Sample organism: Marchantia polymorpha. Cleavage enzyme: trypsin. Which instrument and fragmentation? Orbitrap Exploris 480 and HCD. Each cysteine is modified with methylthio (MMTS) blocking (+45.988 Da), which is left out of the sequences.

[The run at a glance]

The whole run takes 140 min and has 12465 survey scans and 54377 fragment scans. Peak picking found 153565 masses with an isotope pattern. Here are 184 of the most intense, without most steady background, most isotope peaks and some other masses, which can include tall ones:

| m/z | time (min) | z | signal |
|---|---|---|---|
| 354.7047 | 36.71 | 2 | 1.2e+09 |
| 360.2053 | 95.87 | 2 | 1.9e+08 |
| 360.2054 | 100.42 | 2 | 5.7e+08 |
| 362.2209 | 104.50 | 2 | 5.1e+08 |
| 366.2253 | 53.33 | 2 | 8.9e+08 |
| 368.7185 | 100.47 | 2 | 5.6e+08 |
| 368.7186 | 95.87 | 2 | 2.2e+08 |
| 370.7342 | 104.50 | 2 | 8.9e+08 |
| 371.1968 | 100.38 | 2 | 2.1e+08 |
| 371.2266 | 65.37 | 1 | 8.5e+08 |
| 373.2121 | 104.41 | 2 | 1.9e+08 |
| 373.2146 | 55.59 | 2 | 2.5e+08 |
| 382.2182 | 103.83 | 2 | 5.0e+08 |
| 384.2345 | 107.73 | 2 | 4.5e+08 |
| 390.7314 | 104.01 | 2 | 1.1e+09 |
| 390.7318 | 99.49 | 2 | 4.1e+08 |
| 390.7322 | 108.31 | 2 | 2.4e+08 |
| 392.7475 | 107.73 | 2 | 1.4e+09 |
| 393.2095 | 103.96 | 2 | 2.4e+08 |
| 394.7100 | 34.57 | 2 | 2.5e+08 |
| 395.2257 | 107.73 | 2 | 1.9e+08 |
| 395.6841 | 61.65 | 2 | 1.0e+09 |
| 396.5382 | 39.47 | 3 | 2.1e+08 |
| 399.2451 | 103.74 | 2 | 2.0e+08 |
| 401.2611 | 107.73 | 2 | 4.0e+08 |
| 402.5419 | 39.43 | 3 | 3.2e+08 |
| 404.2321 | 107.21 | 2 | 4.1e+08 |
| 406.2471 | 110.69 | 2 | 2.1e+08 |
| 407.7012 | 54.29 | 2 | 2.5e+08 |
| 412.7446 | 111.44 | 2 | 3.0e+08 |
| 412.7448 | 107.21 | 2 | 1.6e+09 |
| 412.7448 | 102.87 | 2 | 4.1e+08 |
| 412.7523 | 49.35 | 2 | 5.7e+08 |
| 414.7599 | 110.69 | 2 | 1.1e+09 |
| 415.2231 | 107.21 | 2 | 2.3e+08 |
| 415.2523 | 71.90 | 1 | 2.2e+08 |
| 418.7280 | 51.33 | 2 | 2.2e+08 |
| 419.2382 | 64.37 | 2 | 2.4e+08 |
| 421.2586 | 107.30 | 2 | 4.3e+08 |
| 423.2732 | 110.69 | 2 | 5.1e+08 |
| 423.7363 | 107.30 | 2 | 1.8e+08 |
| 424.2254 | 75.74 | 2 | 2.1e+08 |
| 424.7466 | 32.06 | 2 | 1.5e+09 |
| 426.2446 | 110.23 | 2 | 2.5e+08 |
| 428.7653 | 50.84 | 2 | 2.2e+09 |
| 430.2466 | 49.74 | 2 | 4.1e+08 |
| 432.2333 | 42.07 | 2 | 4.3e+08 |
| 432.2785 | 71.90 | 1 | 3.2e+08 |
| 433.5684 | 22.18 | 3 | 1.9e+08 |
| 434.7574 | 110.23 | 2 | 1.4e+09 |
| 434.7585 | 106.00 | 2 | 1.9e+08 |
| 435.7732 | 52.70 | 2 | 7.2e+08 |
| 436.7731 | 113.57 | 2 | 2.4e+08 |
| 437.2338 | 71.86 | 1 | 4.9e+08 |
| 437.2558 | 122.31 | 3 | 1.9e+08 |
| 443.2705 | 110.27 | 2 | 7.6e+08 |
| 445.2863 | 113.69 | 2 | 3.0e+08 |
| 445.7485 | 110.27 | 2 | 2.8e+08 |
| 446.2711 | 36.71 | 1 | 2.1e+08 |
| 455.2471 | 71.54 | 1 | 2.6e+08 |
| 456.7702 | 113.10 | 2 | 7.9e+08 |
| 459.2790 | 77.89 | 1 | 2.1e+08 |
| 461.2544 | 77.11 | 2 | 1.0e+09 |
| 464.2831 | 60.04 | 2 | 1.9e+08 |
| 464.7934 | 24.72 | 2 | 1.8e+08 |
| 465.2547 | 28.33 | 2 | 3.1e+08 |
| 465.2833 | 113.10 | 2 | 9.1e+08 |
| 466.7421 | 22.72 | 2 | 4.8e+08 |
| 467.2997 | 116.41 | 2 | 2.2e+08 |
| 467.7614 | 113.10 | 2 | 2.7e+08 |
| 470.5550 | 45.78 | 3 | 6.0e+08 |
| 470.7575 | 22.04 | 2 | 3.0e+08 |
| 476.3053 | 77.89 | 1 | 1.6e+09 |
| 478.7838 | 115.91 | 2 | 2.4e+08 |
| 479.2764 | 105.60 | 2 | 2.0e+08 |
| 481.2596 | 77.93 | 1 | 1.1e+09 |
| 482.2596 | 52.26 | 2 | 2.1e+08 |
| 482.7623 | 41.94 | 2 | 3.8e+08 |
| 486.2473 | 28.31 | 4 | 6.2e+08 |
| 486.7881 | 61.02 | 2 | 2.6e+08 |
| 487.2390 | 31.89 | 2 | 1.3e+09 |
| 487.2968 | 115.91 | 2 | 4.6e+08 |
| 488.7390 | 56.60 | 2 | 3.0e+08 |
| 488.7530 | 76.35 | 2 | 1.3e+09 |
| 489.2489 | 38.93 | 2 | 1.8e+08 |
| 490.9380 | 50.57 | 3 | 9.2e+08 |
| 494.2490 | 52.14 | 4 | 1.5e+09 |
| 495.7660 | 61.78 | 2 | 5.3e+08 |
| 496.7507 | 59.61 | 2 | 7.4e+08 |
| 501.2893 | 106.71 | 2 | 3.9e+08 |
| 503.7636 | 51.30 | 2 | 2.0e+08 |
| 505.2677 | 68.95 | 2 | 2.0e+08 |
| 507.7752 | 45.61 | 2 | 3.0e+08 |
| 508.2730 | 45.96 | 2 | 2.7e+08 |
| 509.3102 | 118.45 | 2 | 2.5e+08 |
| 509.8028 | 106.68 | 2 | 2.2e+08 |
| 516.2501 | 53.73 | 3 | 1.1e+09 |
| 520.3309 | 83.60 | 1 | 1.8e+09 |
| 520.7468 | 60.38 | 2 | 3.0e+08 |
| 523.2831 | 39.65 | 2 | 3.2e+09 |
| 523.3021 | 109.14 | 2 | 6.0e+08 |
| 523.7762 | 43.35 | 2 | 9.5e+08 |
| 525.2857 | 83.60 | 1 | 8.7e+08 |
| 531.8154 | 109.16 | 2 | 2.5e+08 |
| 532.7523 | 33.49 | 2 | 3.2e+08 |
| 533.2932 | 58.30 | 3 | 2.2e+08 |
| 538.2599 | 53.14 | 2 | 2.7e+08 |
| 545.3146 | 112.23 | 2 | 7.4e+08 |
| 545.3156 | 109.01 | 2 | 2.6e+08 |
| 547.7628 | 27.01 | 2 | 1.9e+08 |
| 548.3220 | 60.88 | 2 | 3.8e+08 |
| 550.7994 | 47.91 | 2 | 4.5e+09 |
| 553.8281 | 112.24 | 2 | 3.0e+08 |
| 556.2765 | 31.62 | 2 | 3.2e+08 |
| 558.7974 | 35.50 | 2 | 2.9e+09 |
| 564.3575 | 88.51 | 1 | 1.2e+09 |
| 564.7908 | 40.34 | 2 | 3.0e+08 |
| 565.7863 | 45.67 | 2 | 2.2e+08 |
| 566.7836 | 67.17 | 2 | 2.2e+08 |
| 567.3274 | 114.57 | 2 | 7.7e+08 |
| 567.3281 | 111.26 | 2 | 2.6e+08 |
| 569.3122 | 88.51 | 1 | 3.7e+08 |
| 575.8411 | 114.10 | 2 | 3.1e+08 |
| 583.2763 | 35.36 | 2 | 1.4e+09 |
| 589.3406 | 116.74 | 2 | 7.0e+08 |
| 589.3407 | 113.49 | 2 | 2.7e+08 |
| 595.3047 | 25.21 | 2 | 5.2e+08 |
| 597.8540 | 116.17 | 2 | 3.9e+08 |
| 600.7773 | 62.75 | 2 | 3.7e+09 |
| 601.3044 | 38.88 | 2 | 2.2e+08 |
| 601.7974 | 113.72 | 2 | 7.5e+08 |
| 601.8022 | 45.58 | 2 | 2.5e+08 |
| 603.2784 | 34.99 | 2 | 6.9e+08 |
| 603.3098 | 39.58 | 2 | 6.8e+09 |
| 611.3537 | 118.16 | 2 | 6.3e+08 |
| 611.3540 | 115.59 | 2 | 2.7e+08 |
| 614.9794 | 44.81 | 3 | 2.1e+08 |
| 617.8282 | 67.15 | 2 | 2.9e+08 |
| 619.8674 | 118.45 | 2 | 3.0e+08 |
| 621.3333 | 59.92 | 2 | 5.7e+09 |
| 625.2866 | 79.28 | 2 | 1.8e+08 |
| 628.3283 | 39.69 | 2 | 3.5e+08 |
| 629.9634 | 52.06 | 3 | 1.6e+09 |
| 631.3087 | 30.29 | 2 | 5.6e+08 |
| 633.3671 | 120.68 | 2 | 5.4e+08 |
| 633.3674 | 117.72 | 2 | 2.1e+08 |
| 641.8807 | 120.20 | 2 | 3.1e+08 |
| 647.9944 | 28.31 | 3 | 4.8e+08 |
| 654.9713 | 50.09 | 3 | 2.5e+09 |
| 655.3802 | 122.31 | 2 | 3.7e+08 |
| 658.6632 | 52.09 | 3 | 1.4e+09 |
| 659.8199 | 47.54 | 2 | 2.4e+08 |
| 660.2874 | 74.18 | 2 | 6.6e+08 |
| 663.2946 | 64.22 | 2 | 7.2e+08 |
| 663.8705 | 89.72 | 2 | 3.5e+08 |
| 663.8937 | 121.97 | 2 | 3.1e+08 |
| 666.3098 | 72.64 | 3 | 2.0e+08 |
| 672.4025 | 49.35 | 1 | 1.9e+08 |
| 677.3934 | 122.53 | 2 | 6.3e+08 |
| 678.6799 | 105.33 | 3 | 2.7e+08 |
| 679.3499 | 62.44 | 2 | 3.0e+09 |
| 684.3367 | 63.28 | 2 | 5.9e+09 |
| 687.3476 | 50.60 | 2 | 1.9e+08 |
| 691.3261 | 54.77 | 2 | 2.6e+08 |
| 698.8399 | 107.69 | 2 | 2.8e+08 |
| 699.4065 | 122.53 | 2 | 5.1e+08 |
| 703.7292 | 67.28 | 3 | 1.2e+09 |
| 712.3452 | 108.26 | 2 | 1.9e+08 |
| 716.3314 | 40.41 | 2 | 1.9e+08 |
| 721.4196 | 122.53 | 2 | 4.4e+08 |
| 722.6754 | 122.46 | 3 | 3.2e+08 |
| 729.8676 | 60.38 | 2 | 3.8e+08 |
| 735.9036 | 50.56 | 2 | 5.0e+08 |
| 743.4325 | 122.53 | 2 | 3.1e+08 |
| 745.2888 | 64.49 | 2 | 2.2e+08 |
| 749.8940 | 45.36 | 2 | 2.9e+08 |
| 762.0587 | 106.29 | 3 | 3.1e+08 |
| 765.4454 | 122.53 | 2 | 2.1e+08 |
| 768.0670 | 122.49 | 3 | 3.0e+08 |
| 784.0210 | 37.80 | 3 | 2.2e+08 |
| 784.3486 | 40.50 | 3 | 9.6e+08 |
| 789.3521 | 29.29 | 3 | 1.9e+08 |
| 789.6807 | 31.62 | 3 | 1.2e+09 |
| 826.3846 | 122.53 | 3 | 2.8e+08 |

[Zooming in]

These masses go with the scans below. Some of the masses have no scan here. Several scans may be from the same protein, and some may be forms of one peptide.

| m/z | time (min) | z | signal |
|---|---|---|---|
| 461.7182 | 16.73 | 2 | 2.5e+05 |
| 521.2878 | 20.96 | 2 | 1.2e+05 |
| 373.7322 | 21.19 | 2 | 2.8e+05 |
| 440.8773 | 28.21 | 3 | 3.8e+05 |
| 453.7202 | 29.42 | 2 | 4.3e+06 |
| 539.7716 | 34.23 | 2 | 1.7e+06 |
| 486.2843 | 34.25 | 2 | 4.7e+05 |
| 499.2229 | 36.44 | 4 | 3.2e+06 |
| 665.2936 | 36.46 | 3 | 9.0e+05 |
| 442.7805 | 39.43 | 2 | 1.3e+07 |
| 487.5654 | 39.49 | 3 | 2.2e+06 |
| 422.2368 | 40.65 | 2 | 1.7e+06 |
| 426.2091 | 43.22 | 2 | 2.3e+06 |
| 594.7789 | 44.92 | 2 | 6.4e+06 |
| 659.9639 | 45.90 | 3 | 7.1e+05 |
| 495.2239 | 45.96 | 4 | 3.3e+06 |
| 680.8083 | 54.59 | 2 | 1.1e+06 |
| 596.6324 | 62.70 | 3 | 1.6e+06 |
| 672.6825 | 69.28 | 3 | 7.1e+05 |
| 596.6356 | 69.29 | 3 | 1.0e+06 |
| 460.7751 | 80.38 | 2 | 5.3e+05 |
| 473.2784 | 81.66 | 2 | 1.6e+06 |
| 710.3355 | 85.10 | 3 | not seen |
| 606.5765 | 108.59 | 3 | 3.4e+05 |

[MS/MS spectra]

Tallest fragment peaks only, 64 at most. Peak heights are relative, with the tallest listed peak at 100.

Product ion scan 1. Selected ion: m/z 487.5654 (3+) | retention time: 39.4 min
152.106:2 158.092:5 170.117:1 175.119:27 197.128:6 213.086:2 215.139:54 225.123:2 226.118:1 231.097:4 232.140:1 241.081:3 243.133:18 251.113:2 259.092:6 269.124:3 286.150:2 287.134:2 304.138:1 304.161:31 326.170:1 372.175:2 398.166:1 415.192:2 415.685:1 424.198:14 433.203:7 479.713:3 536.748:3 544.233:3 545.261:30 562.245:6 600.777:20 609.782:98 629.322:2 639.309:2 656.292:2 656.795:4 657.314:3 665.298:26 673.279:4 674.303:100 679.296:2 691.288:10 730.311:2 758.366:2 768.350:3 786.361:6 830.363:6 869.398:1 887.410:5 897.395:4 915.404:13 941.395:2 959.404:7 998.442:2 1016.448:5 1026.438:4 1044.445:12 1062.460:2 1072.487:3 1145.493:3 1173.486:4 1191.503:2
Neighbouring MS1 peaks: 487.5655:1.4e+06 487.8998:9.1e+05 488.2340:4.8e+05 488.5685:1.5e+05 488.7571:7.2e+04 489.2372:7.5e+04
Peaks accounted for: 175.119 is y(1); 304.161 is y(2); 433.203 is y(3); 562.245 is y(4); 691.288 is y(5); 424.198 is y(6)++; 545.261 is y(8)++; 609.782 is y(9)++; 674.303 is y(10)++; 243.133 is b(2); 372.175 is b(3); 158.092 is y(1)-NH3; 286.150 is y(2)-H2O; 287.134 is y(2)-NH3; 415.192 is y(3)-H2O; 544.233 is y(4)-H2O; 673.279 is y(5)-H2O; 830.363 is y(6)-NH3; 415.685 is y(6)-NH3++; 959.404 is y(7)-NH3; 479.713 is y(7)-H2O++; 1072.487 is y(8)-NH3; 536.748 is y(8)-NH3++; 600.777 is y(9)-H2O++; 665.298 is y(10)-H2O++; 225.123 is b(2)-H2O; 215.139 is a(2); 231.097 is internal EE-CO; 241.081 is internal EE-H2O; 259.092 is internal EE
Match: LEELEREEEER
Conf.: near certain, 99%
Protein: Nucleolar GTP-binding protein 1 (Mp_6g16060, A0AAF6BSK5)

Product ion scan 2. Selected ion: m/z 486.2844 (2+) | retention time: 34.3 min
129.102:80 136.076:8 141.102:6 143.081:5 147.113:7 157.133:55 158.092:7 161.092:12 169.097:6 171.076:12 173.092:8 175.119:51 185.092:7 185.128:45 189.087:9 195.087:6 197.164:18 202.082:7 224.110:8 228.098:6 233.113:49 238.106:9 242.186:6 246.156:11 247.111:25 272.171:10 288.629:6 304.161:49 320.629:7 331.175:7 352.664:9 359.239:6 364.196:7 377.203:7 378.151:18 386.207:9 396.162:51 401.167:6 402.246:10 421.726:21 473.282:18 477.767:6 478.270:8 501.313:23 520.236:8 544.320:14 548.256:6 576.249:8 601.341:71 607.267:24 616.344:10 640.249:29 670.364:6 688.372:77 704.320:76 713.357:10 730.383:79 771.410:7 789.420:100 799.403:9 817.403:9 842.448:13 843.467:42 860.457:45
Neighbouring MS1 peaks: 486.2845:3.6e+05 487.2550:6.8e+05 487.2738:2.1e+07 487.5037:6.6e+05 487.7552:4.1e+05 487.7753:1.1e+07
Peaks accounted for: 175.119 is y(1); 402.246 is y(3); 501.313 is y(4); 616.344 is y(5); 730.383 is y(6); 843.467 is y(7); 242.186 is b(2); 158.092 is y(1)-NH3; 713.357 is y(6)-NH3; 477.767 is precursor-NH3++
Match: KINDVLNR
Conf.: near certain, 99%
Protein: Nucleolar GTP-binding protein 1 (Mp_6g16060, A0AAF6BSK5)
Likely also present: LATSGANLAR, charge 2, m/z 487.27; its peaks: 185.128 is b(2); 246.156 is y(2); 359.239 is y(3); 473.282 is y(4); 544.320 is y(5); 601.341 is y(6); 688.372 is y(7); 789.420 is y(8); 860.457 is y(9)

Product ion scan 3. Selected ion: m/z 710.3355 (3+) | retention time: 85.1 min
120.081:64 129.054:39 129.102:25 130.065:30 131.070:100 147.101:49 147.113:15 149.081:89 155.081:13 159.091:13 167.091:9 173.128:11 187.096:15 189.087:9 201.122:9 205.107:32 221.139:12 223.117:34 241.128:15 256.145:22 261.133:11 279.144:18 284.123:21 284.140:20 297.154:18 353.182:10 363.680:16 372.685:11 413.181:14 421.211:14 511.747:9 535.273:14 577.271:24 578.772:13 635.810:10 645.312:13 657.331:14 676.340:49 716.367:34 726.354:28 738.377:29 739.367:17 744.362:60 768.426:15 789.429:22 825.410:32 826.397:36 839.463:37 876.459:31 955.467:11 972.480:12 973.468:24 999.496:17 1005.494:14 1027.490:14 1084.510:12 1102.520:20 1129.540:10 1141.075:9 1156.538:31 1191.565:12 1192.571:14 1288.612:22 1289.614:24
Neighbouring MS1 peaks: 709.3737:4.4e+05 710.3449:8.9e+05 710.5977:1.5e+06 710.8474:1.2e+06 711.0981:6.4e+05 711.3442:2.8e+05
Peaks accounted for: 147.113 is y(1); 535.273 is y(5); 739.367 is y(7); 826.397 is y(8); 973.468 is y(9); 189.087 is b(2); 657.331 is b(6); 744.362 is b(7); 372.685 is b(7)++; 421.211 is b(8)++; 1027.490 is b(9); 1156.538 is b(10); 578.772 is b(10)++; 129.102 is y(1)-H2O; 726.354 is b(7)-H2O; 363.680 is b(7)-H2O++; 716.367 is a(7); 999.496 is a(9); 413.181 is internal PWE; 120.081 is imm F; 159.091 is imm W
Match: STRPSQSPWEFSGFSN[Deamidated]SVK
Conf.: very likely, 90%
Protein: DEAD-box RNA helicase (Mp_4g21330, A0AAF6BC97)

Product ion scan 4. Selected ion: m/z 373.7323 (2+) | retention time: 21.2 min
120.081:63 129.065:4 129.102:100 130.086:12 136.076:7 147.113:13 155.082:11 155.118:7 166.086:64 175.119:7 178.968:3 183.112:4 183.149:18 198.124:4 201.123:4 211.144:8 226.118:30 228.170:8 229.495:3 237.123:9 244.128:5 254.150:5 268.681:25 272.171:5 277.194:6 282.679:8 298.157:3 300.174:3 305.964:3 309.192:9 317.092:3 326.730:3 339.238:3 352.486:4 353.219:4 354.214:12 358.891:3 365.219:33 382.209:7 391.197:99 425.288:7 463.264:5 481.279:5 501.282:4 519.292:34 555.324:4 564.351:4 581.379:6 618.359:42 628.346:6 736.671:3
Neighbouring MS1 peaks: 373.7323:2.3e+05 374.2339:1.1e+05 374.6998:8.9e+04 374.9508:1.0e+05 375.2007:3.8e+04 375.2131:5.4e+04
Peaks accounted for: 166.086 is y(1); 237.123 is y(2); 391.197 is y(4); 519.292 is y(5); 618.359 is y(6); 228.170 is b(2); 581.379 is b(6); 211.144 is b(2)-NH3; 339.238 is b(3)-NH3; 564.351 is b(6)-NH3; 282.679 is b(6)-NH3++; 365.219 is precursor-NH3++; 129.065 is internal GA; 155.082 is internal PG; 226.118 is internal PGA; 354.214 is internal KPGA; 120.081 is imm F
Match: KVKPGAF
Conf.: near certain, 99%
Protein: DEAD-box RNA helicase (Mp_4g21330, A0AAF6BC97)

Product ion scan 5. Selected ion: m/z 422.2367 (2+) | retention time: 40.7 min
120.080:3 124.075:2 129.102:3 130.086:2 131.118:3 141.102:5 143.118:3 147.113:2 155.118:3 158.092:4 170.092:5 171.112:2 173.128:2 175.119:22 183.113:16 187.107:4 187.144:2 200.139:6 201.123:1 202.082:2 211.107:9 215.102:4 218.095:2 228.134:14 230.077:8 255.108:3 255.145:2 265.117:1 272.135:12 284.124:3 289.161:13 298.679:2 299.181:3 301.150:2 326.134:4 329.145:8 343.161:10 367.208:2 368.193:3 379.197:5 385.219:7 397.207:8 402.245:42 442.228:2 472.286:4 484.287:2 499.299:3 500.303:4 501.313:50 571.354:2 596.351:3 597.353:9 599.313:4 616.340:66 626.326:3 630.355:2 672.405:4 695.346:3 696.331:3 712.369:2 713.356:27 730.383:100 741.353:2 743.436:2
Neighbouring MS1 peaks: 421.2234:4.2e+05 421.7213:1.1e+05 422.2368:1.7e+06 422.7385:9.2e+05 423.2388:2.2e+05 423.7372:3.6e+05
Relative to scan 2, this peptide measures about 128.10 Da lighter. Recurring here: that scan's y(1), y(3), y(4), y(5) and y(6).
Peaks accounted for: 175.119 is y(1); 289.161 is y(2); 402.245 is y(3); 501.313 is y(4); 616.340 is y(5); 730.383 is y(6); 228.134 is b(2); 343.161 is b(3); 442.228 is b(4); 158.092 is y(1)-NH3; 272.135 is y(2)-NH3; 385.219 is y(3)-NH3; 484.287 is y(4)-NH3; 599.313 is y(5)-NH3; 712.369 is y(6)-H2O; 713.356 is y(6)-NH3; 211.107 is b(2)-NH3; 326.134 is b(3)-NH3; 200.139 is a(2); 187.107 is internal DV-CO; 202.082 is internal ND-CO; 215.102 is internal DV; 230.077 is internal ND; 329.145 is internal NDV
Match: INDVLNR
Conf.: near certain, 99%
Protein: Nucleolar GTP-binding protein 1 (Mp_6g16060, A0AAF6BSK5)

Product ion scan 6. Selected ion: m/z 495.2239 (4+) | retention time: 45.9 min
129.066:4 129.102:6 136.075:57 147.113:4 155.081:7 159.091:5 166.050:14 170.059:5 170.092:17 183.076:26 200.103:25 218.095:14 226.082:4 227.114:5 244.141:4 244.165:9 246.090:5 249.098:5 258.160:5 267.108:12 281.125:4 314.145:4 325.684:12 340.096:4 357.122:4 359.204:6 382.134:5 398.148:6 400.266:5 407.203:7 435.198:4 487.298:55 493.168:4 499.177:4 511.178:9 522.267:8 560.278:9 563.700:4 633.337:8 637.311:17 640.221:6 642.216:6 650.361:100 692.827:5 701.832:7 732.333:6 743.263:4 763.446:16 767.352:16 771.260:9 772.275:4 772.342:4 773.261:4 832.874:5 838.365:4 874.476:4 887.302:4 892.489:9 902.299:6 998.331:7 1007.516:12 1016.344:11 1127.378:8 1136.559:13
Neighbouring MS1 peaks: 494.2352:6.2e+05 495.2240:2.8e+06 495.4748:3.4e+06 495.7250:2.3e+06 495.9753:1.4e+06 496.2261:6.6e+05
Peaks accounted for: 147.113 is y(1); 244.165 is y(2); 400.266 is y(3); 487.298 is y(4); 650.361 is y(5); 325.684 is y(5)++; 763.446 is y(6); 892.489 is y(7); 1007.516 is y(8); 1136.559 is y(9); 637.311 is y(10)++; 701.832 is y(11)++; 767.352 is y(12)++; 832.874 is y(13)++; 200.103 is b(2); 314.145 is b(3); 129.102 is y(1)-H2O; 633.337 is y(5)-NH3; 874.476 is y(7)-H2O; 692.827 is y(11)-H2O++; 183.076 is b(2)-NH3; 218.095 is internal NM-CO; 244.141 is internal SR; 246.090 is internal NM; 249.098 is internal EH-H2O; 267.108 is internal EH; 382.134 is internal HED; 398.148 is internal MEH; 407.203 is internal YSR; 511.178 is internal EHED; 136.075 is imm Y
Match: AQNMMEHEDEIYSRPK
Conf.: near certain, 99%
Protein: DEAD-box RNA helicase (Mp_4g21330, A0AAF6BC97)

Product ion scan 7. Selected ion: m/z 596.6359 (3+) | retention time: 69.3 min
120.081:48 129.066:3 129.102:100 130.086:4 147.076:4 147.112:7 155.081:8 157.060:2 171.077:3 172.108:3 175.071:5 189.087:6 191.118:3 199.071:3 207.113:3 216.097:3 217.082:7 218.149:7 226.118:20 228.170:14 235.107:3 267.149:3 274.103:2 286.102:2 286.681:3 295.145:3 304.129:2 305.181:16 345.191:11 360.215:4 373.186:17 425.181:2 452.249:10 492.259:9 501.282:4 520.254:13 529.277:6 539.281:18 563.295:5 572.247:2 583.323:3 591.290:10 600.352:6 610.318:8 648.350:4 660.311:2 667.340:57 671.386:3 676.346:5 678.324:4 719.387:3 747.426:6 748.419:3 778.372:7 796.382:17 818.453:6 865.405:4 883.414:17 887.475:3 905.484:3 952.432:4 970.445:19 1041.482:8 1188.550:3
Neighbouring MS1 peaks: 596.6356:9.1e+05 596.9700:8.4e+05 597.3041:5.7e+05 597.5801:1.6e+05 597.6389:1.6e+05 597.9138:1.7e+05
Peaks accounted for: 147.112 is y(1); 218.149 is y(2); 305.181 is y(3); 452.249 is y(4); 539.281 is y(5); 610.318 is y(6); 667.340 is y(7); 796.382 is y(8); 883.414 is y(9); 970.445 is y(10); 1041.482 is y(11); 1188.550 is y(12); 228.170 is b(2); 600.352 is b(6); 818.453 is b(8); 905.484 is b(9); 129.102 is y(1)-H2O; 130.086 is y(1)-NH3; 778.372 is y(8)-H2O; 865.405 is y(9)-H2O; 952.432 is y(10)-H2O; 583.323 is b(6)-NH3; 887.475 is b(9)-H2O; 660.311 is b(14)-NH3++; 129.066 is internal GA; 147.076 is internal SS-CO; 155.081 is internal PG; 157.060 is internal SS-H2O; 175.071 is internal SS; 189.087 is internal SE-CO; 199.071 is internal SE-H2O; 207.113 is internal SF-CO; 216.097 is internal GAS; 217.082 is internal SE; 226.118 is internal PGA; 235.107 is internal SF; 267.149 is internal FF-CO; 274.103 is internal SEG; 295.145 is internal FF; 373.186 is internal PGAF; 520.254 is internal PGAFF; 591.290 is internal PGAFFA; 120.081 is imm F
Match: VKPGAFFASSEGASFSAK
Conf.: near certain, 99%
Protein: DEAD-box RNA helicase (Mp_4g21330, A0AAF6BC97)

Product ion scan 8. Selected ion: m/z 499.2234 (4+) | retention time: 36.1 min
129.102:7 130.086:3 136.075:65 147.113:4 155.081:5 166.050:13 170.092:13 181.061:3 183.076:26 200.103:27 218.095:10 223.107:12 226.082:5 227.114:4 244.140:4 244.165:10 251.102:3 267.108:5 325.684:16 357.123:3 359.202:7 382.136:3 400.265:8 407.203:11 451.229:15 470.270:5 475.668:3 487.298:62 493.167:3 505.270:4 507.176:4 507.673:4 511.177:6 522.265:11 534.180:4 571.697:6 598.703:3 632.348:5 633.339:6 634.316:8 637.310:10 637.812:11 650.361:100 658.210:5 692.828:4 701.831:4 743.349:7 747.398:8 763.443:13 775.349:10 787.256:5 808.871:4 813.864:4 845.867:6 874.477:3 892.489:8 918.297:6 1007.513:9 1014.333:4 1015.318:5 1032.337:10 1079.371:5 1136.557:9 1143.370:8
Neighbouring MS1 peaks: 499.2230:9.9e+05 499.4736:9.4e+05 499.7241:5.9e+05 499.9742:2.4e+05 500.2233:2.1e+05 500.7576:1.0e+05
Relative to scan 6, this peptide measures about 16.00 Da heavier. Recurring here: that scan's y(5), y(5)++, y(6), y(7), y(8), y(9), y(10)++ and y(11)++. Shifted by that mass, divided by the ion's charge: that scan's y(12)++ to 775.349.
Peaks accounted for: 147.113 is y(1); 244.165 is y(2); 400.265 is y(3); 487.298 is y(4); 650.361 is y(5); 325.684 is y(5)++; 763.443 is y(6); 892.489 is y(7); 1007.513 is y(8); 1136.557 is y(9); 637.310 is y(10)++; 701.831 is y(11)++; 775.349 is y(12)++; 200.103 is b(2); 129.102 is y(1)-H2O; 130.086 is y(1)-NH3; 470.270 is y(4)-NH3; 632.348 is y(5)-H2O; 633.339 is y(5)-NH3; 874.477 is y(7)-H2O; 692.828 is y(11)-H2O++; 743.349 is y(12)-CH4SO++; 183.076 is b(2)-NH3; 223.107 is internal YS-CO; 244.140 is internal SR; 251.102 is internal YS; 267.108 is internal EH; 382.136 is internal HED; 407.203 is internal YSR; 511.177 is internal EHED; 136.075 is imm Y; 637.812 is y(10)++ 13C
Match: AQNMM[Oxidation]EHEDEIYSRPK
Conf.: very likely, 95%
Other contenders: AQNM[Oxidation]MEHEDEIYSRPK, long shot, 5%
Protein: DEAD-box RNA helicase (Mp_4g21330, A0AAF6BC97)

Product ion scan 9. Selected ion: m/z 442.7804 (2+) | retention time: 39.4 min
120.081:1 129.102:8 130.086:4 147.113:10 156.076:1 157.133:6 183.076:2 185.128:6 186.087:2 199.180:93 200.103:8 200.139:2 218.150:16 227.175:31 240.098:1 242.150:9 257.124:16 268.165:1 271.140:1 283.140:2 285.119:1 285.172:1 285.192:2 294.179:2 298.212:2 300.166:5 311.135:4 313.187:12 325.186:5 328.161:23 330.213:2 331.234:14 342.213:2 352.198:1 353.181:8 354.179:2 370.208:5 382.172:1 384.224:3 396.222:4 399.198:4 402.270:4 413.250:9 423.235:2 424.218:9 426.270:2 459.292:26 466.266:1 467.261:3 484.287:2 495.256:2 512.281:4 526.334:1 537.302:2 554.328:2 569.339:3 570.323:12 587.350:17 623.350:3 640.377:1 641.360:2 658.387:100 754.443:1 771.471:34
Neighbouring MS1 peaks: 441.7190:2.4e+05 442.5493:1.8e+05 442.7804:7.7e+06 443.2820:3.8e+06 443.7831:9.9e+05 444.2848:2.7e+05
Peaks accounted for: 147.113 is y(1); 218.150 is y(2); 331.234 is y(3); 402.270 is y(4); 459.292 is y(5); 587.350 is y(6); 294.179 is y(6)++; 658.387 is y(7); 771.471 is y(8); 227.175 is b(2); 298.212 is b(3); 426.270 is b(4); 554.328 is b(6); 129.102 is y(1)-H2O; 130.086 is y(1)-NH3; 200.139 is y(2)-H2O; 570.323 is y(6)-NH3; 641.360 is y(7)-NH3; 754.443 is y(8)-NH3; 466.266 is b(5)-NH3; 537.302 is b(6)-NH3; 199.180 is a(2); 526.334 is a(6); 157.133 is internal LA-CO; 185.128 is internal LA; 186.087 is internal QG; 200.103 is internal AQ; 242.150 is internal GAI; 257.124 is internal AQG; 313.187 is internal LAQ; 328.161 is internal AQGA; 370.208 is internal LAQG
Match: ILAQGAIAK
Conf.: near certain, 99%
Protein: DEAD-box RNA helicase (Mp_4g21330, A0AAF6BC97)

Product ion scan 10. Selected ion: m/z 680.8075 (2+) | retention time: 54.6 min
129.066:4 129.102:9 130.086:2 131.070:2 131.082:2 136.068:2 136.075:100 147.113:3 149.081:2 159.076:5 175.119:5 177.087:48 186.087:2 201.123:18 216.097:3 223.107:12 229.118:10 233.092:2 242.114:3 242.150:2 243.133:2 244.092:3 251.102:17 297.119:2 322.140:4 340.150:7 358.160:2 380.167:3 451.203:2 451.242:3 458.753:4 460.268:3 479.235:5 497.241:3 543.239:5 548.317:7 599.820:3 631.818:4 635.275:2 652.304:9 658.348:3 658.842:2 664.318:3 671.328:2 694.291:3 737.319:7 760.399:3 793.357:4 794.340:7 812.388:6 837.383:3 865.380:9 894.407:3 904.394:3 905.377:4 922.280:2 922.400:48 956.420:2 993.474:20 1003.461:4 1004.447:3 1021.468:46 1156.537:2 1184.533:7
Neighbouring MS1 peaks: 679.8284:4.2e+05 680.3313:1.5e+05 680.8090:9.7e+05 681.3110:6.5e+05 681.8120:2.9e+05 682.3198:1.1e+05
Peaks accounted for: 177.087 is y(2); 340.150 is y(3); 1003.461 is y(11); 229.118 is b(2); 358.160 is b(3); 543.239 is b(5); 737.319 is b(7); 794.340 is b(8); 865.380 is b(9); 922.400 is b(10); 1021.468 is b(11); 1184.533 is b(12); 159.076 is y(2)-H2O; 322.140 is y(3)-H2O; 904.394 is b(10)-H2O; 905.377 is b(10)-NH3; 1004.447 is b(11)-NH3; 201.123 is a(2); 837.383 is a(9); 894.407 is a(10); 993.474 is a(11); 1156.537 is a(12); 129.066 is internal GA; 186.087 is internal NA; 216.097 is internal EN-CO; 223.107 is internal YS-CO; 233.092 is internal YS-H2O; 243.133 is internal LE; 244.092 is internal EN; 251.102 is internal YS; 380.167 is internal NAHG; 136.075 is imm Y
Match: DLENAHGGAGVYSA
Conf.: near certain, 99%
Protein: Nucleolar GTP-binding protein 1 (Mp_6g16060, A0AAF6BSK5)

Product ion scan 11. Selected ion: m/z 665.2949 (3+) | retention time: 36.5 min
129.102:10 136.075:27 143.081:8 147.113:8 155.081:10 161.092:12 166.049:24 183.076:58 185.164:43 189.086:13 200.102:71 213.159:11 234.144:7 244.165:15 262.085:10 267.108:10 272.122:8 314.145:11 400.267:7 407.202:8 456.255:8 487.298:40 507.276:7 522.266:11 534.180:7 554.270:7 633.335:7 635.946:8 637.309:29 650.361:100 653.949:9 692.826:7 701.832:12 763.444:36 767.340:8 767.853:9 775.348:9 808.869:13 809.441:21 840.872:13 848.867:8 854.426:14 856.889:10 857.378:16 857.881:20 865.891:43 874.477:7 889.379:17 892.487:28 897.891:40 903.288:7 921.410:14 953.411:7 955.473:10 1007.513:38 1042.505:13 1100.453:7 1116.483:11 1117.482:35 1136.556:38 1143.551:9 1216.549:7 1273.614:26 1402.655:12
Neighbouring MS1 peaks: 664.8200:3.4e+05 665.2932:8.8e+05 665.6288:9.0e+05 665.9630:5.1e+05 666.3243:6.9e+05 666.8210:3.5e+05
Same neutral mass as scan 8, in a different charge state and at about the same time. Shared peaks include that scan's y(5), y(6), y(7), y(8), y(9), y(10)++, y(11)++ and y(12)++.
Peaks accounted for: 147.113 is y(1); 244.165 is y(2); 400.267 is y(3); 487.298 is y(4); 650.361 is y(5); 763.444 is y(6); 892.487 is y(7); 1007.513 is y(8); 1136.556 is y(9); 1273.614 is y(10); 637.309 is y(10)++; 1402.655 is y(11); 701.832 is y(11)++; 775.348 is y(12)++; 840.872 is y(13)++; 897.891 is y(14)++; 200.102 is b(2); 314.145 is b(3); 129.102 is y(1)-H2O; 633.335 is y(5)-NH3; 874.477 is y(7)-H2O; 692.826 is y(11)-H2O++; 808.869 is y(13)-CH4SO++; 865.891 is y(14)-CH4SO++; 889.379 is y(14)-NH3++; 953.411 is y(15)-NH3++; 183.076 is b(2)-NH3; 267.108 is internal EH; 407.202 is internal YSR; 136.075 is imm Y
Match: AQNMM[Oxidation]EHEDEIYSRPK
Conf.: likely, 80%
Other contenders: AQNM[Oxidation]MEHEDEIYSRPK, long shot, 15%
Protein: DEAD-box RNA helicase (Mp_4g21330, A0AAF6BC97)

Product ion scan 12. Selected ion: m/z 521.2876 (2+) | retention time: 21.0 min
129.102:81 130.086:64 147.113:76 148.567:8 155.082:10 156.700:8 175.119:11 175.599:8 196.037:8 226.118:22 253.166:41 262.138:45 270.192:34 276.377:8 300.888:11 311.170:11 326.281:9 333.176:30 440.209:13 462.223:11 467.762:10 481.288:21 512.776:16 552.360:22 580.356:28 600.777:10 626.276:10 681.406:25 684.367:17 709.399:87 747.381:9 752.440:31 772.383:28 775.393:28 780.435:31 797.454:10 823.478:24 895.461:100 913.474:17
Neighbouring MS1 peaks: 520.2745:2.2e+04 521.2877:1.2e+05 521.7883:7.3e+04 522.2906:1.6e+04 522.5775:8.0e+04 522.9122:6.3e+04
Peaks accounted for: 147.113 is y(1); 262.138 is y(2); 333.176 is y(3); 462.223 is y(4); 772.383 is y(7); 270.192 is b(2); 481.288 is b(4); 580.356 is b(5); 709.399 is b(6); 780.435 is b(7); 895.461 is b(8); 129.102 is y(1)-H2O; 130.086 is y(1)-NH3; 253.166 is b(2)-NH3; 552.360 is a(5); 681.406 is a(6); 752.440 is a(7); 512.776 is precursor-NH3++; 311.170 is internal PNV; 626.276 is internal PNVEAD
Match: IRPNVEADK
Conf.: near certain, 99%
Protein: DEAD-box RNA helicase (Mp_4g21330, A0AAF6BC97)

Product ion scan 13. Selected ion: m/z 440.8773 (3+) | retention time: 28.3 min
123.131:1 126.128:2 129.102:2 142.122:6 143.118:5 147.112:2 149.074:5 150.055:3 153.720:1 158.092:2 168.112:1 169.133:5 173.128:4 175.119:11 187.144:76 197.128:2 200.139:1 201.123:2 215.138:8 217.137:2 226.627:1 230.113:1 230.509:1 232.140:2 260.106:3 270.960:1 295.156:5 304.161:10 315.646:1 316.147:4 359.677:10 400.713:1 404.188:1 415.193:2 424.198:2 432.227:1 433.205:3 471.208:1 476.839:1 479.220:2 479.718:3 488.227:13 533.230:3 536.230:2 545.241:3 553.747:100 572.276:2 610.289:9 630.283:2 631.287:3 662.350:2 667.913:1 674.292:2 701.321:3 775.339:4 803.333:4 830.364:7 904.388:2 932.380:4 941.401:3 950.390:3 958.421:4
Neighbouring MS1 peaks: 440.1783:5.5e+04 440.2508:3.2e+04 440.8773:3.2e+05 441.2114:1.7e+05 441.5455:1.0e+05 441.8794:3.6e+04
Peaks accounted for: 175.119 is y(1); 304.161 is y(2); 433.205 is y(3); 295.156 is y(4)++; 359.677 is y(5)++; 424.198 is y(6)++; 488.227 is y(7)++; 553.747 is y(8)++; 610.289 is y(9)++; 215.138 is b(2); 158.092 is y(1)-NH3; 415.193 is y(3)-H2O; 572.276 is y(4)-NH3; 701.321 is y(5)-NH3; 830.364 is y(6)-NH3; 958.421 is y(7)-NH3; 479.220 is y(7)-H2O++; 479.718 is y(7)-NH3++; 197.128 is b(2)-H2O; 187.144 is a(2); 260.106 is internal MQ
Match: TIMQEEREER
Conf.: near certain, 99%
Protein: DEAD-box RNA helicase (Mp_4g21330, A0AAF6BC97)

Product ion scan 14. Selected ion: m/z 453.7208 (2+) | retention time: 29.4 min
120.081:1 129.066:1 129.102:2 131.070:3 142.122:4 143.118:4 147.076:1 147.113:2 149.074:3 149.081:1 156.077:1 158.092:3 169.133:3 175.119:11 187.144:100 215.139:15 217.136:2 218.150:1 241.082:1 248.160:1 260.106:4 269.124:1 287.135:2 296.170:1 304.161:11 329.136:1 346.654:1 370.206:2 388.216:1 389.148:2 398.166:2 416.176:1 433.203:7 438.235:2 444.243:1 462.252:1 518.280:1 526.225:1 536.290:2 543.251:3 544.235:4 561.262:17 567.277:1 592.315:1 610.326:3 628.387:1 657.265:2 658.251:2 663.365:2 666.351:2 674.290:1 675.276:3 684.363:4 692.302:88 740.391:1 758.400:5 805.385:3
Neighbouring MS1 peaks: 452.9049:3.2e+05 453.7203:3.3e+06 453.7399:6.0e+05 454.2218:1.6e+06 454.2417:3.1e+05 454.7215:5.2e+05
Compared with scan 13, the neutral mass is about 414.18 Da lighter. Shared peaks include scan 13's b(2), y(1), y(2) and y(3). Moved by the same mass, divided by the ion's charge: that scan's y(8)++ to 346.654 (y(5)++ here).
Peaks accounted for: 175.119 is y(1); 304.161 is y(2); 433.203 is y(3); 561.262 is y(4); 692.302 is y(5); 346.654 is y(5)++; 805.385 is y(6); 215.139 is b(2); 158.092 is y(1)-NH3; 287.135 is y(2)-NH3; 416.176 is y(3)-NH3; 543.251 is y(4)-H2O; 544.235 is y(4)-NH3; 674.290 is y(5)-H2O; 675.276 is y(5)-NH3; 187.144 is a(2); 260.106 is internal MQ; 389.148 is internal MQE
Match: TIMQEER
Conf.: near certain, 99%
Protein: DEAD-box RNA helicase (Mp_4g21330, A0AAF6BC97)

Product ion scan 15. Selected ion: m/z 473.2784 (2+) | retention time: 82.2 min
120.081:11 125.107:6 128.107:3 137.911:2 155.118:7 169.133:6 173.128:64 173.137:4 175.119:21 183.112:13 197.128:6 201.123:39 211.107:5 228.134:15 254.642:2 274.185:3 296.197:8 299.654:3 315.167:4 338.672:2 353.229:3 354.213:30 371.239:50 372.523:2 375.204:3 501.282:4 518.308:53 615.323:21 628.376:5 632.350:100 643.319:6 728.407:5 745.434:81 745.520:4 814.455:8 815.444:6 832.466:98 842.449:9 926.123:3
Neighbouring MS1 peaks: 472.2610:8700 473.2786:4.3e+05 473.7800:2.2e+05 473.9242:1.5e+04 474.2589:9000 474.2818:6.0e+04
Peaks accounted for: 175.119 is y(1); 274.185 is y(2); 371.239 is y(3); 518.308 is y(4); 632.350 is y(5); 745.434 is y(6); 832.466 is y(7); 201.123 is b(2); 353.229 is y(3)-H2O; 354.213 is y(3)-NH3; 501.282 is y(4)-NH3; 615.323 is y(5)-NH3; 728.407 is y(6)-NH3; 814.455 is y(7)-H2O; 815.444 is y(7)-NH3; 183.112 is b(2)-H2O; 296.197 is b(3)-H2O; 173.128 is a(2); 169.133 is internal PV-CO; 197.128 is internal PV; 228.134 is internal LN; 315.167 is internal SLN; 375.204 is internal LNF; 120.081 is imm F
Match: LSLNFPVR
Conf.: near certain, 99%
Protein: DEAD-box RNA helicase (Mp_4g21330, A0AAF6BC97)

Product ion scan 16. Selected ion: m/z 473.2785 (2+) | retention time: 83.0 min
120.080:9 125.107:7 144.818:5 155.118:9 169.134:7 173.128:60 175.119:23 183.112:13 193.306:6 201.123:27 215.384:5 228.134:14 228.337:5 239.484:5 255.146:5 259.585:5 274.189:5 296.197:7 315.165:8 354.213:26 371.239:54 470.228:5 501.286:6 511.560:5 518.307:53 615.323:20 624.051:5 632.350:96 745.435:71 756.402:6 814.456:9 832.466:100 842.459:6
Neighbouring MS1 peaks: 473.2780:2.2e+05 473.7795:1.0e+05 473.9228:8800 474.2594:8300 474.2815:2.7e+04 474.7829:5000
The same precursor as scan 15. Recurring here: that scan's b(2), y(1), y(2), y(3), y(4), y(5), y(6) and y(7).
Peaks accounted for: 175.119 is y(1); 274.189 is y(2); 371.239 is y(3); 518.307 is y(4); 632.350 is y(5); 745.435 is y(6); 832.466 is y(7); 201.123 is b(2); 354.213 is y(3)-NH3; 501.286 is y(4)-NH3; 615.323 is y(5)-NH3; 814.456 is y(7)-H2O; 183.112 is b(2)-H2O; 296.197 is b(3)-H2O; 173.128 is a(2); 228.134 is internal LN; 315.165 is internal SLN; 120.080 is imm F
Match: LSLNFPVR
Conf.: near certain, 99%
Protein: DEAD-box RNA helicase (Mp_4g21330, A0AAF6BC97)

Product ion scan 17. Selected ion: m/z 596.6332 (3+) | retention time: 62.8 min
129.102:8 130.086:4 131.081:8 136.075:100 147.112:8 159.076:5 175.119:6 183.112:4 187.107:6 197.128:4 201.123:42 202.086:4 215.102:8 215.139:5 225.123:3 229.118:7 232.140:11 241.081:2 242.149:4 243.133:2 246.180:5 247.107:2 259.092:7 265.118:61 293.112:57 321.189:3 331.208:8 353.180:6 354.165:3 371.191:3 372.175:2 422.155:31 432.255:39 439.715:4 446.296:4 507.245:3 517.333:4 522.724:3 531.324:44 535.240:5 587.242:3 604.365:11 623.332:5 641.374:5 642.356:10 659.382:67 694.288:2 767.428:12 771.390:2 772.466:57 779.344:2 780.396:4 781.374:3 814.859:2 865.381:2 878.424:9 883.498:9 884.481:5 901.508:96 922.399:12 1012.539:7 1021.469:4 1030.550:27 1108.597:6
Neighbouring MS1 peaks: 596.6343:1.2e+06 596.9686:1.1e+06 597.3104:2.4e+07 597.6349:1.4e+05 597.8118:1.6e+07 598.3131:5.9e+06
Relative to scan 10, the neutral mass is about 427.28 Da heavier. Shared peaks include that scan's b(2), b(9), b(10) and b(11). Shifted by that mass: that scan's y(2) to 604.365 (y(6) here), y(3) to 767.428 (y(7) here).
Peaks accounted for: 147.112 is y(1); 246.180 is y(2); 446.296 is y(4); 517.333 is y(5); 604.365 is y(6); 767.428 is y(7); 1108.597 is y(12); 623.332 is y(13)++; 780.396 is y(16)++; 229.118 is b(2); 865.381 is b(9); 922.399 is b(10); 1021.469 is b(11); 129.102 is y(1)-H2O; 130.086 is y(1)-NH3; 215.139 is y(4)-NH3++; 771.390 is y(16)-H2O++; 201.123 is a(2); 136.075 is imm Y
Match: DLENAHGGAGVYSASLVK
Conf.: near certain, 99%
Protein: Nucleolar GTP-binding protein 1 (Mp_6g16060, A0AAF6BSK5)
Likely also present: YEELQVTVGR, charge 2, m/z 597.31; its peaks: 175.119 is y(1); 232.140 is y(2); 293.112 is b(2); 331.208 is y(3); 422.155 is b(3); 432.255 is y(4); 531.324 is y(5); 535.240 is b(4); 659.382 is y(6); 772.466 is y(7); 901.508 is y(8); 1030.550 is y(9)

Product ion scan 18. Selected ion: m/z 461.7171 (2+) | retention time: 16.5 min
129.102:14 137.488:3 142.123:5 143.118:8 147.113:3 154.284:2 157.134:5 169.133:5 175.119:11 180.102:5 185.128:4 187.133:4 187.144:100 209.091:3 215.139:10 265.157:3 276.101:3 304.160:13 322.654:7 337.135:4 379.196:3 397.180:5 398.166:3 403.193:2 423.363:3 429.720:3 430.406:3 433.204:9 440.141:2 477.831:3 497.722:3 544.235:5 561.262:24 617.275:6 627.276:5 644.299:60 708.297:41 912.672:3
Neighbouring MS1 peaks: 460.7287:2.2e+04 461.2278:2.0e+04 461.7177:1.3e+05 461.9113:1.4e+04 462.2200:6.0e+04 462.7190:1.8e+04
Compared with scan 14, this peptide measures about 15.99 Da heavier. Shared peaks include scan 14's b(2), y(1), y(2), y(3) and y(4). Shifted by that mass: that scan's y(5) to 708.297.
Peaks accounted for: 175.119 is y(1); 304.160 is y(2); 433.204 is y(3); 561.262 is y(4); 708.297 is y(5); 215.139 is b(2); 544.235 is y(4)-NH3; 644.299 is y(5)-CH4SO; 187.144 is a(2); 429.720 is precursor-CH4SO++; 276.101 is internal M[Oxidation]Q
Match: TIM[Oxidation]QEER
Conf.: near certain, 99%
Protein: DEAD-box RNA helicase (Mp_4g21330, A0AAF6BC97)

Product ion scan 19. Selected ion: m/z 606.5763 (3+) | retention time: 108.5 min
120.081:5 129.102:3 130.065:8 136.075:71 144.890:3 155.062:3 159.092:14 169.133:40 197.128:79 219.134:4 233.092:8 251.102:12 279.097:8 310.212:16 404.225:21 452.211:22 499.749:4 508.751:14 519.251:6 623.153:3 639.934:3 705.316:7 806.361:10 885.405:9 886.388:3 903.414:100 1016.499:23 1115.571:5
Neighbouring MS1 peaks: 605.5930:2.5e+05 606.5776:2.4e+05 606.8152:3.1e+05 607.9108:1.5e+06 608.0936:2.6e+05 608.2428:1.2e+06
Peaks accounted for: nothing assigned
Match: unassigned

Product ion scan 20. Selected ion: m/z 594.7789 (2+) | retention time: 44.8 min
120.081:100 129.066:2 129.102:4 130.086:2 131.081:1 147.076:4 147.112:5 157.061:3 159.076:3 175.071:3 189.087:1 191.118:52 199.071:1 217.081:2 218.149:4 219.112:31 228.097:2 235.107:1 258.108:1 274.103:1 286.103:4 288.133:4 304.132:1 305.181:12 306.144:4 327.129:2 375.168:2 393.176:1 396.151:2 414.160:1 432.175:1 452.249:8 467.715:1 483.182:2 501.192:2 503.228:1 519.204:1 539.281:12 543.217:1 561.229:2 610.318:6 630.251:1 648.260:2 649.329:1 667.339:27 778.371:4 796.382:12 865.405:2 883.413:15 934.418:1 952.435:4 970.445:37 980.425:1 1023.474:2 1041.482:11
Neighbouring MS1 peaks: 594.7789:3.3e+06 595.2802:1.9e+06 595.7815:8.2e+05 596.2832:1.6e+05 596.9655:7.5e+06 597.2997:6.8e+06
Relative to scan 7, the neutral mass is about 599.34 Da lighter. The peaks in common include scan 7's y(4), y(5), y(6), y(7), y(8), y(9), y(10) and y(11). Moved by the same mass: that scan's b(8) to 219.112 (b(2) here), b(9) to 306.144 (b(3) here).
Peaks accounted for: 147.112 is y(1); 218.149 is y(2); 305.181 is y(3); 452.249 is y(4); 539.281 is y(5); 610.318 is y(6); 667.339 is y(7); 796.382 is y(8); 883.413 is y(9); 970.445 is y(10); 1041.482 is y(11); 219.112 is b(2); 306.144 is b(3); 393.176 is b(4); 129.102 is y(1)-H2O; 130.086 is y(1)-NH3; 649.329 is y(7)-H2O; 778.371 is y(8)-H2O; 865.405 is y(9)-H2O; 952.435 is y(10)-H2O; 1023.474 is y(11)-H2O; 288.133 is b(3)-H2O; 375.168 is b(4)-H2O; 561.229 is b(6)-H2O; 191.118 is a(2); 129.066 is internal GA; 131.081 is internal AS-CO; 147.076 is internal SS-CO; 157.061 is internal SS-H2O; 159.076 is internal AS; 175.071 is internal SS; 189.087 is internal SE-CO; 199.071 is internal SE-H2O; 217.081 is internal SE; 235.107 is internal SF; 258.108 is internal EGA; 274.103 is internal SEG; 120.081 is imm F
Match: FASSEGASFSAK
Conf.: near certain, 99%
Protein: DEAD-box RNA helicase (Mp_4g21330, A0AAF6BC97)

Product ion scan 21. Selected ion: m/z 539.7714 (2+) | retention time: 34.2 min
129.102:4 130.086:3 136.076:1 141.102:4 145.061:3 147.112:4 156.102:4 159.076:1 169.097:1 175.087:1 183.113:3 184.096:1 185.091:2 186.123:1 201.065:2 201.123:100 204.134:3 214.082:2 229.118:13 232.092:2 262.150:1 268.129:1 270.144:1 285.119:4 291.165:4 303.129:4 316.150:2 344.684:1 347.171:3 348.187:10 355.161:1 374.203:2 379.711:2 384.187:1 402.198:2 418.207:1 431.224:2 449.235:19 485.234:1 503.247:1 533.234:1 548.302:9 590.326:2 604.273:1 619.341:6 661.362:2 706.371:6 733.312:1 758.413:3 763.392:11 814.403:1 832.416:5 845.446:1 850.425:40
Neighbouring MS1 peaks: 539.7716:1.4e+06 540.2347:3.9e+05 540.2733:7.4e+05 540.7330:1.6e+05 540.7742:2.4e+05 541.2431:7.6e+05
Peaks accounted for: 147.112 is y(1); 204.134 is y(2); 291.165 is y(3); 348.187 is y(4); 449.235 is y(5); 548.302 is y(6); 619.341 is y(7); 706.371 is y(8); 763.392 is y(9); 850.425 is y(10); 229.118 is b(2); 316.150 is b(3); 129.102 is y(1)-H2O; 130.086 is y(1)-NH3; 186.123 is y(2)-H2O; 431.224 is y(5)-H2O; 344.684 is y(8)-H2O++; 832.416 is y(10)-H2O; 355.161 is b(4)-H2O; 201.123 is a(2); 145.061 is internal SG; 159.076 is internal SA; 214.082 is internal SGS-H2O; 232.092 is internal SGS; 303.129 is internal SGSA
Match: DISGSAVTGSGK
Conf.: near certain, 99%
Protein: DEAD-box RNA helicase (Mp_4g21330, A0AAF6BC97)

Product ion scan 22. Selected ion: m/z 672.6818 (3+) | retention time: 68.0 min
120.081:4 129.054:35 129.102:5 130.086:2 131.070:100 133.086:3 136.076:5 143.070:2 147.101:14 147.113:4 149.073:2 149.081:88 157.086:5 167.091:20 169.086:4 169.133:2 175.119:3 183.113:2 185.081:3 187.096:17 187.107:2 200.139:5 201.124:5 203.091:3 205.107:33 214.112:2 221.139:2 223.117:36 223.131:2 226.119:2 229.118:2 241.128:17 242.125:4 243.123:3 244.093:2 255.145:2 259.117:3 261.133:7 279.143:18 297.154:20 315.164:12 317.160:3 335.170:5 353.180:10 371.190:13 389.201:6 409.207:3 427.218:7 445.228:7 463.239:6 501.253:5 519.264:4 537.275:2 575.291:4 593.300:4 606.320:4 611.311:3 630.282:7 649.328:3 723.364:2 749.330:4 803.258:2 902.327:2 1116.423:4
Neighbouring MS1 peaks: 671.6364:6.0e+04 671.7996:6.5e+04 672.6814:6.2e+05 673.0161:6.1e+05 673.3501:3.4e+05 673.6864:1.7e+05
Peaks accounted for: nothing assigned
Match: unidentified

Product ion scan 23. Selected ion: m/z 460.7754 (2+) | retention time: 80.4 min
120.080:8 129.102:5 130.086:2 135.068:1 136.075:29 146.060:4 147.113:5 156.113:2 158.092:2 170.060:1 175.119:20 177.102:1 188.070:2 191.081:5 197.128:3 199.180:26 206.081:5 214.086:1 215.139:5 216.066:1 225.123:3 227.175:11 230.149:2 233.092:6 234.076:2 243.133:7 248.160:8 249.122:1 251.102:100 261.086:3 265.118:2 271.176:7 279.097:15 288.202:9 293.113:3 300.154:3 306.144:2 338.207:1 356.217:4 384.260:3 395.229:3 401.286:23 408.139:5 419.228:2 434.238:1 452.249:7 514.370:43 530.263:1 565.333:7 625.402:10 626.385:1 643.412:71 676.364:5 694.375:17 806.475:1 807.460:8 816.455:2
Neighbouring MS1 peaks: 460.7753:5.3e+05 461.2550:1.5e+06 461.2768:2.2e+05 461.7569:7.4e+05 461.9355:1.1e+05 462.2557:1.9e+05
Peaks accounted for: 147.113 is y(1); 248.160 is y(2); 395.229 is y(3); 452.249 is y(4); 565.333 is y(5); 694.375 is y(6); 807.460 is y(7); 227.175 is b(2); 356.217 is b(3); 129.102 is y(1)-H2O; 130.086 is y(1)-NH3; 230.149 is y(2)-H2O; 434.238 is y(4)-H2O; 676.364 is y(6)-H2O; 338.207 is b(3)-H2O; 199.180 is a(2); 300.154 is internal ELG; 306.144 is internal GFT; 419.228 is internal LGFT; 120.080 is imm F
Match: LLELGFTK
Conf.: near certain, 99%
Protein: DEAD-box RNA helicase (Mp_4g21330, A0AAF6BC97)
Likely also present: DYEIIIR, charge 2, m/z 461.25; its peaks: 175.119 is y(1); 279.097 is b(2); 288.202 is y(2); 401.286 is y(3); 408.139 is b(3); 514.370 is y(4); 643.412 is y(5); 806.475 is y(6)

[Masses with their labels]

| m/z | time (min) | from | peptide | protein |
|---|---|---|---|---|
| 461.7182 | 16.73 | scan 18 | TIM[Oxidation]QEER | DEAD-box RNA helicase (A0AAF6BC97) |
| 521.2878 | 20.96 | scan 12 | IRPNVEADK | DEAD-box RNA helicase (A0AAF6BC97) |
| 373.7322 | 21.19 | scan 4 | KVKPGAF | DEAD-box RNA helicase (A0AAF6BC97) |
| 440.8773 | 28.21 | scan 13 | TIMQEEREER | DEAD-box RNA helicase (A0AAF6BC97) |
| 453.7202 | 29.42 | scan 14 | TIMQEER | DEAD-box RNA helicase (A0AAF6BC97) |
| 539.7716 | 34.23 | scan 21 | DISGSAVTGSGK | DEAD-box RNA helicase (A0AAF6BC97) |
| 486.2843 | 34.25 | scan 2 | KINDVLNR | Nucleolar GTP-binding protein 1 (A0AAF6BSK5) |
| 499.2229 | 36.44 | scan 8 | AQNMM[Oxidation]EHEDEIYSRPK (site uncertain) | DEAD-box RNA helicase (A0AAF6BC97) |
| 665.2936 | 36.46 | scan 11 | AQNMM[Oxidation]EHEDEIYSRPK (site uncertain) | DEAD-box RNA helicase (A0AAF6BC97) |
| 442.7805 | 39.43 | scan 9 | ILAQGAIAK | DEAD-box RNA helicase (A0AAF6BC97) |
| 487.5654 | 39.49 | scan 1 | LEELEREEEER | Nucleolar GTP-binding protein 1 (A0AAF6BSK5) |
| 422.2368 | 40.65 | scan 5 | INDVLNR | Nucleolar GTP-binding protein 1 (A0AAF6BSK5) |
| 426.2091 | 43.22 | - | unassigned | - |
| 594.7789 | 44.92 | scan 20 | FASSEGASFSAK | DEAD-box RNA helicase (A0AAF6BC97) |
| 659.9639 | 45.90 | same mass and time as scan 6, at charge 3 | AQNMMEHEDEIYSRPK | DEAD-box RNA helicase (A0AAF6BC97) |
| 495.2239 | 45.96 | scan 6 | AQNMMEHEDEIYSRPK | DEAD-box RNA helicase (A0AAF6BC97) |
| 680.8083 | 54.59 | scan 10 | DLENAHGGAGVYSA | Nucleolar GTP-binding protein 1 (A0AAF6BSK5) |
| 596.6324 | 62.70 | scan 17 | DLENAHGGAGVYSASLVK | Nucleolar GTP-binding protein 1 (A0AAF6BSK5) |
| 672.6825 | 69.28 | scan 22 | unassigned | - |
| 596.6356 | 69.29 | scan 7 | VKPGAFFASSEGASFSAK | DEAD-box RNA helicase (A0AAF6BC97) |
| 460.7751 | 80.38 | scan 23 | LLELGFTK | DEAD-box RNA helicase (A0AAF6BC97) |
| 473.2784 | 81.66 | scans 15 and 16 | LSLNFPVR | DEAD-box RNA helicase (A0AAF6BC97) |
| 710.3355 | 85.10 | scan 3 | STRPSQSPWEFSGFSN[Deamidated]SVK | DEAD-box RNA helicase (A0AAF6BC97) |
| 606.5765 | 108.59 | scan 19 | unassigned | - |

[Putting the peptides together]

- Scans 1, 2, 5, 10 and 17: 5 peptides of Nucleolar GTP-binding protein 1 (Mp_6g16060, A0AAF6BSK5). These scans cover residues 368-375, 416-433 and 468-478 of its 670 residues.
- Scans 3, 4, 6, 7, 8, 9, 11, 12, 13, 14, 15, 16, 18, 20, 21 and 23: 12 peptides of DEAD-box RNA helicase (Mp_4g21330, A0AAF6BC97). These scans cover residues 16-34, 170-188, 227-238, 346-353, 385-392, 412-420, 560-568, 582-591 and 603-618 of its 804 residues.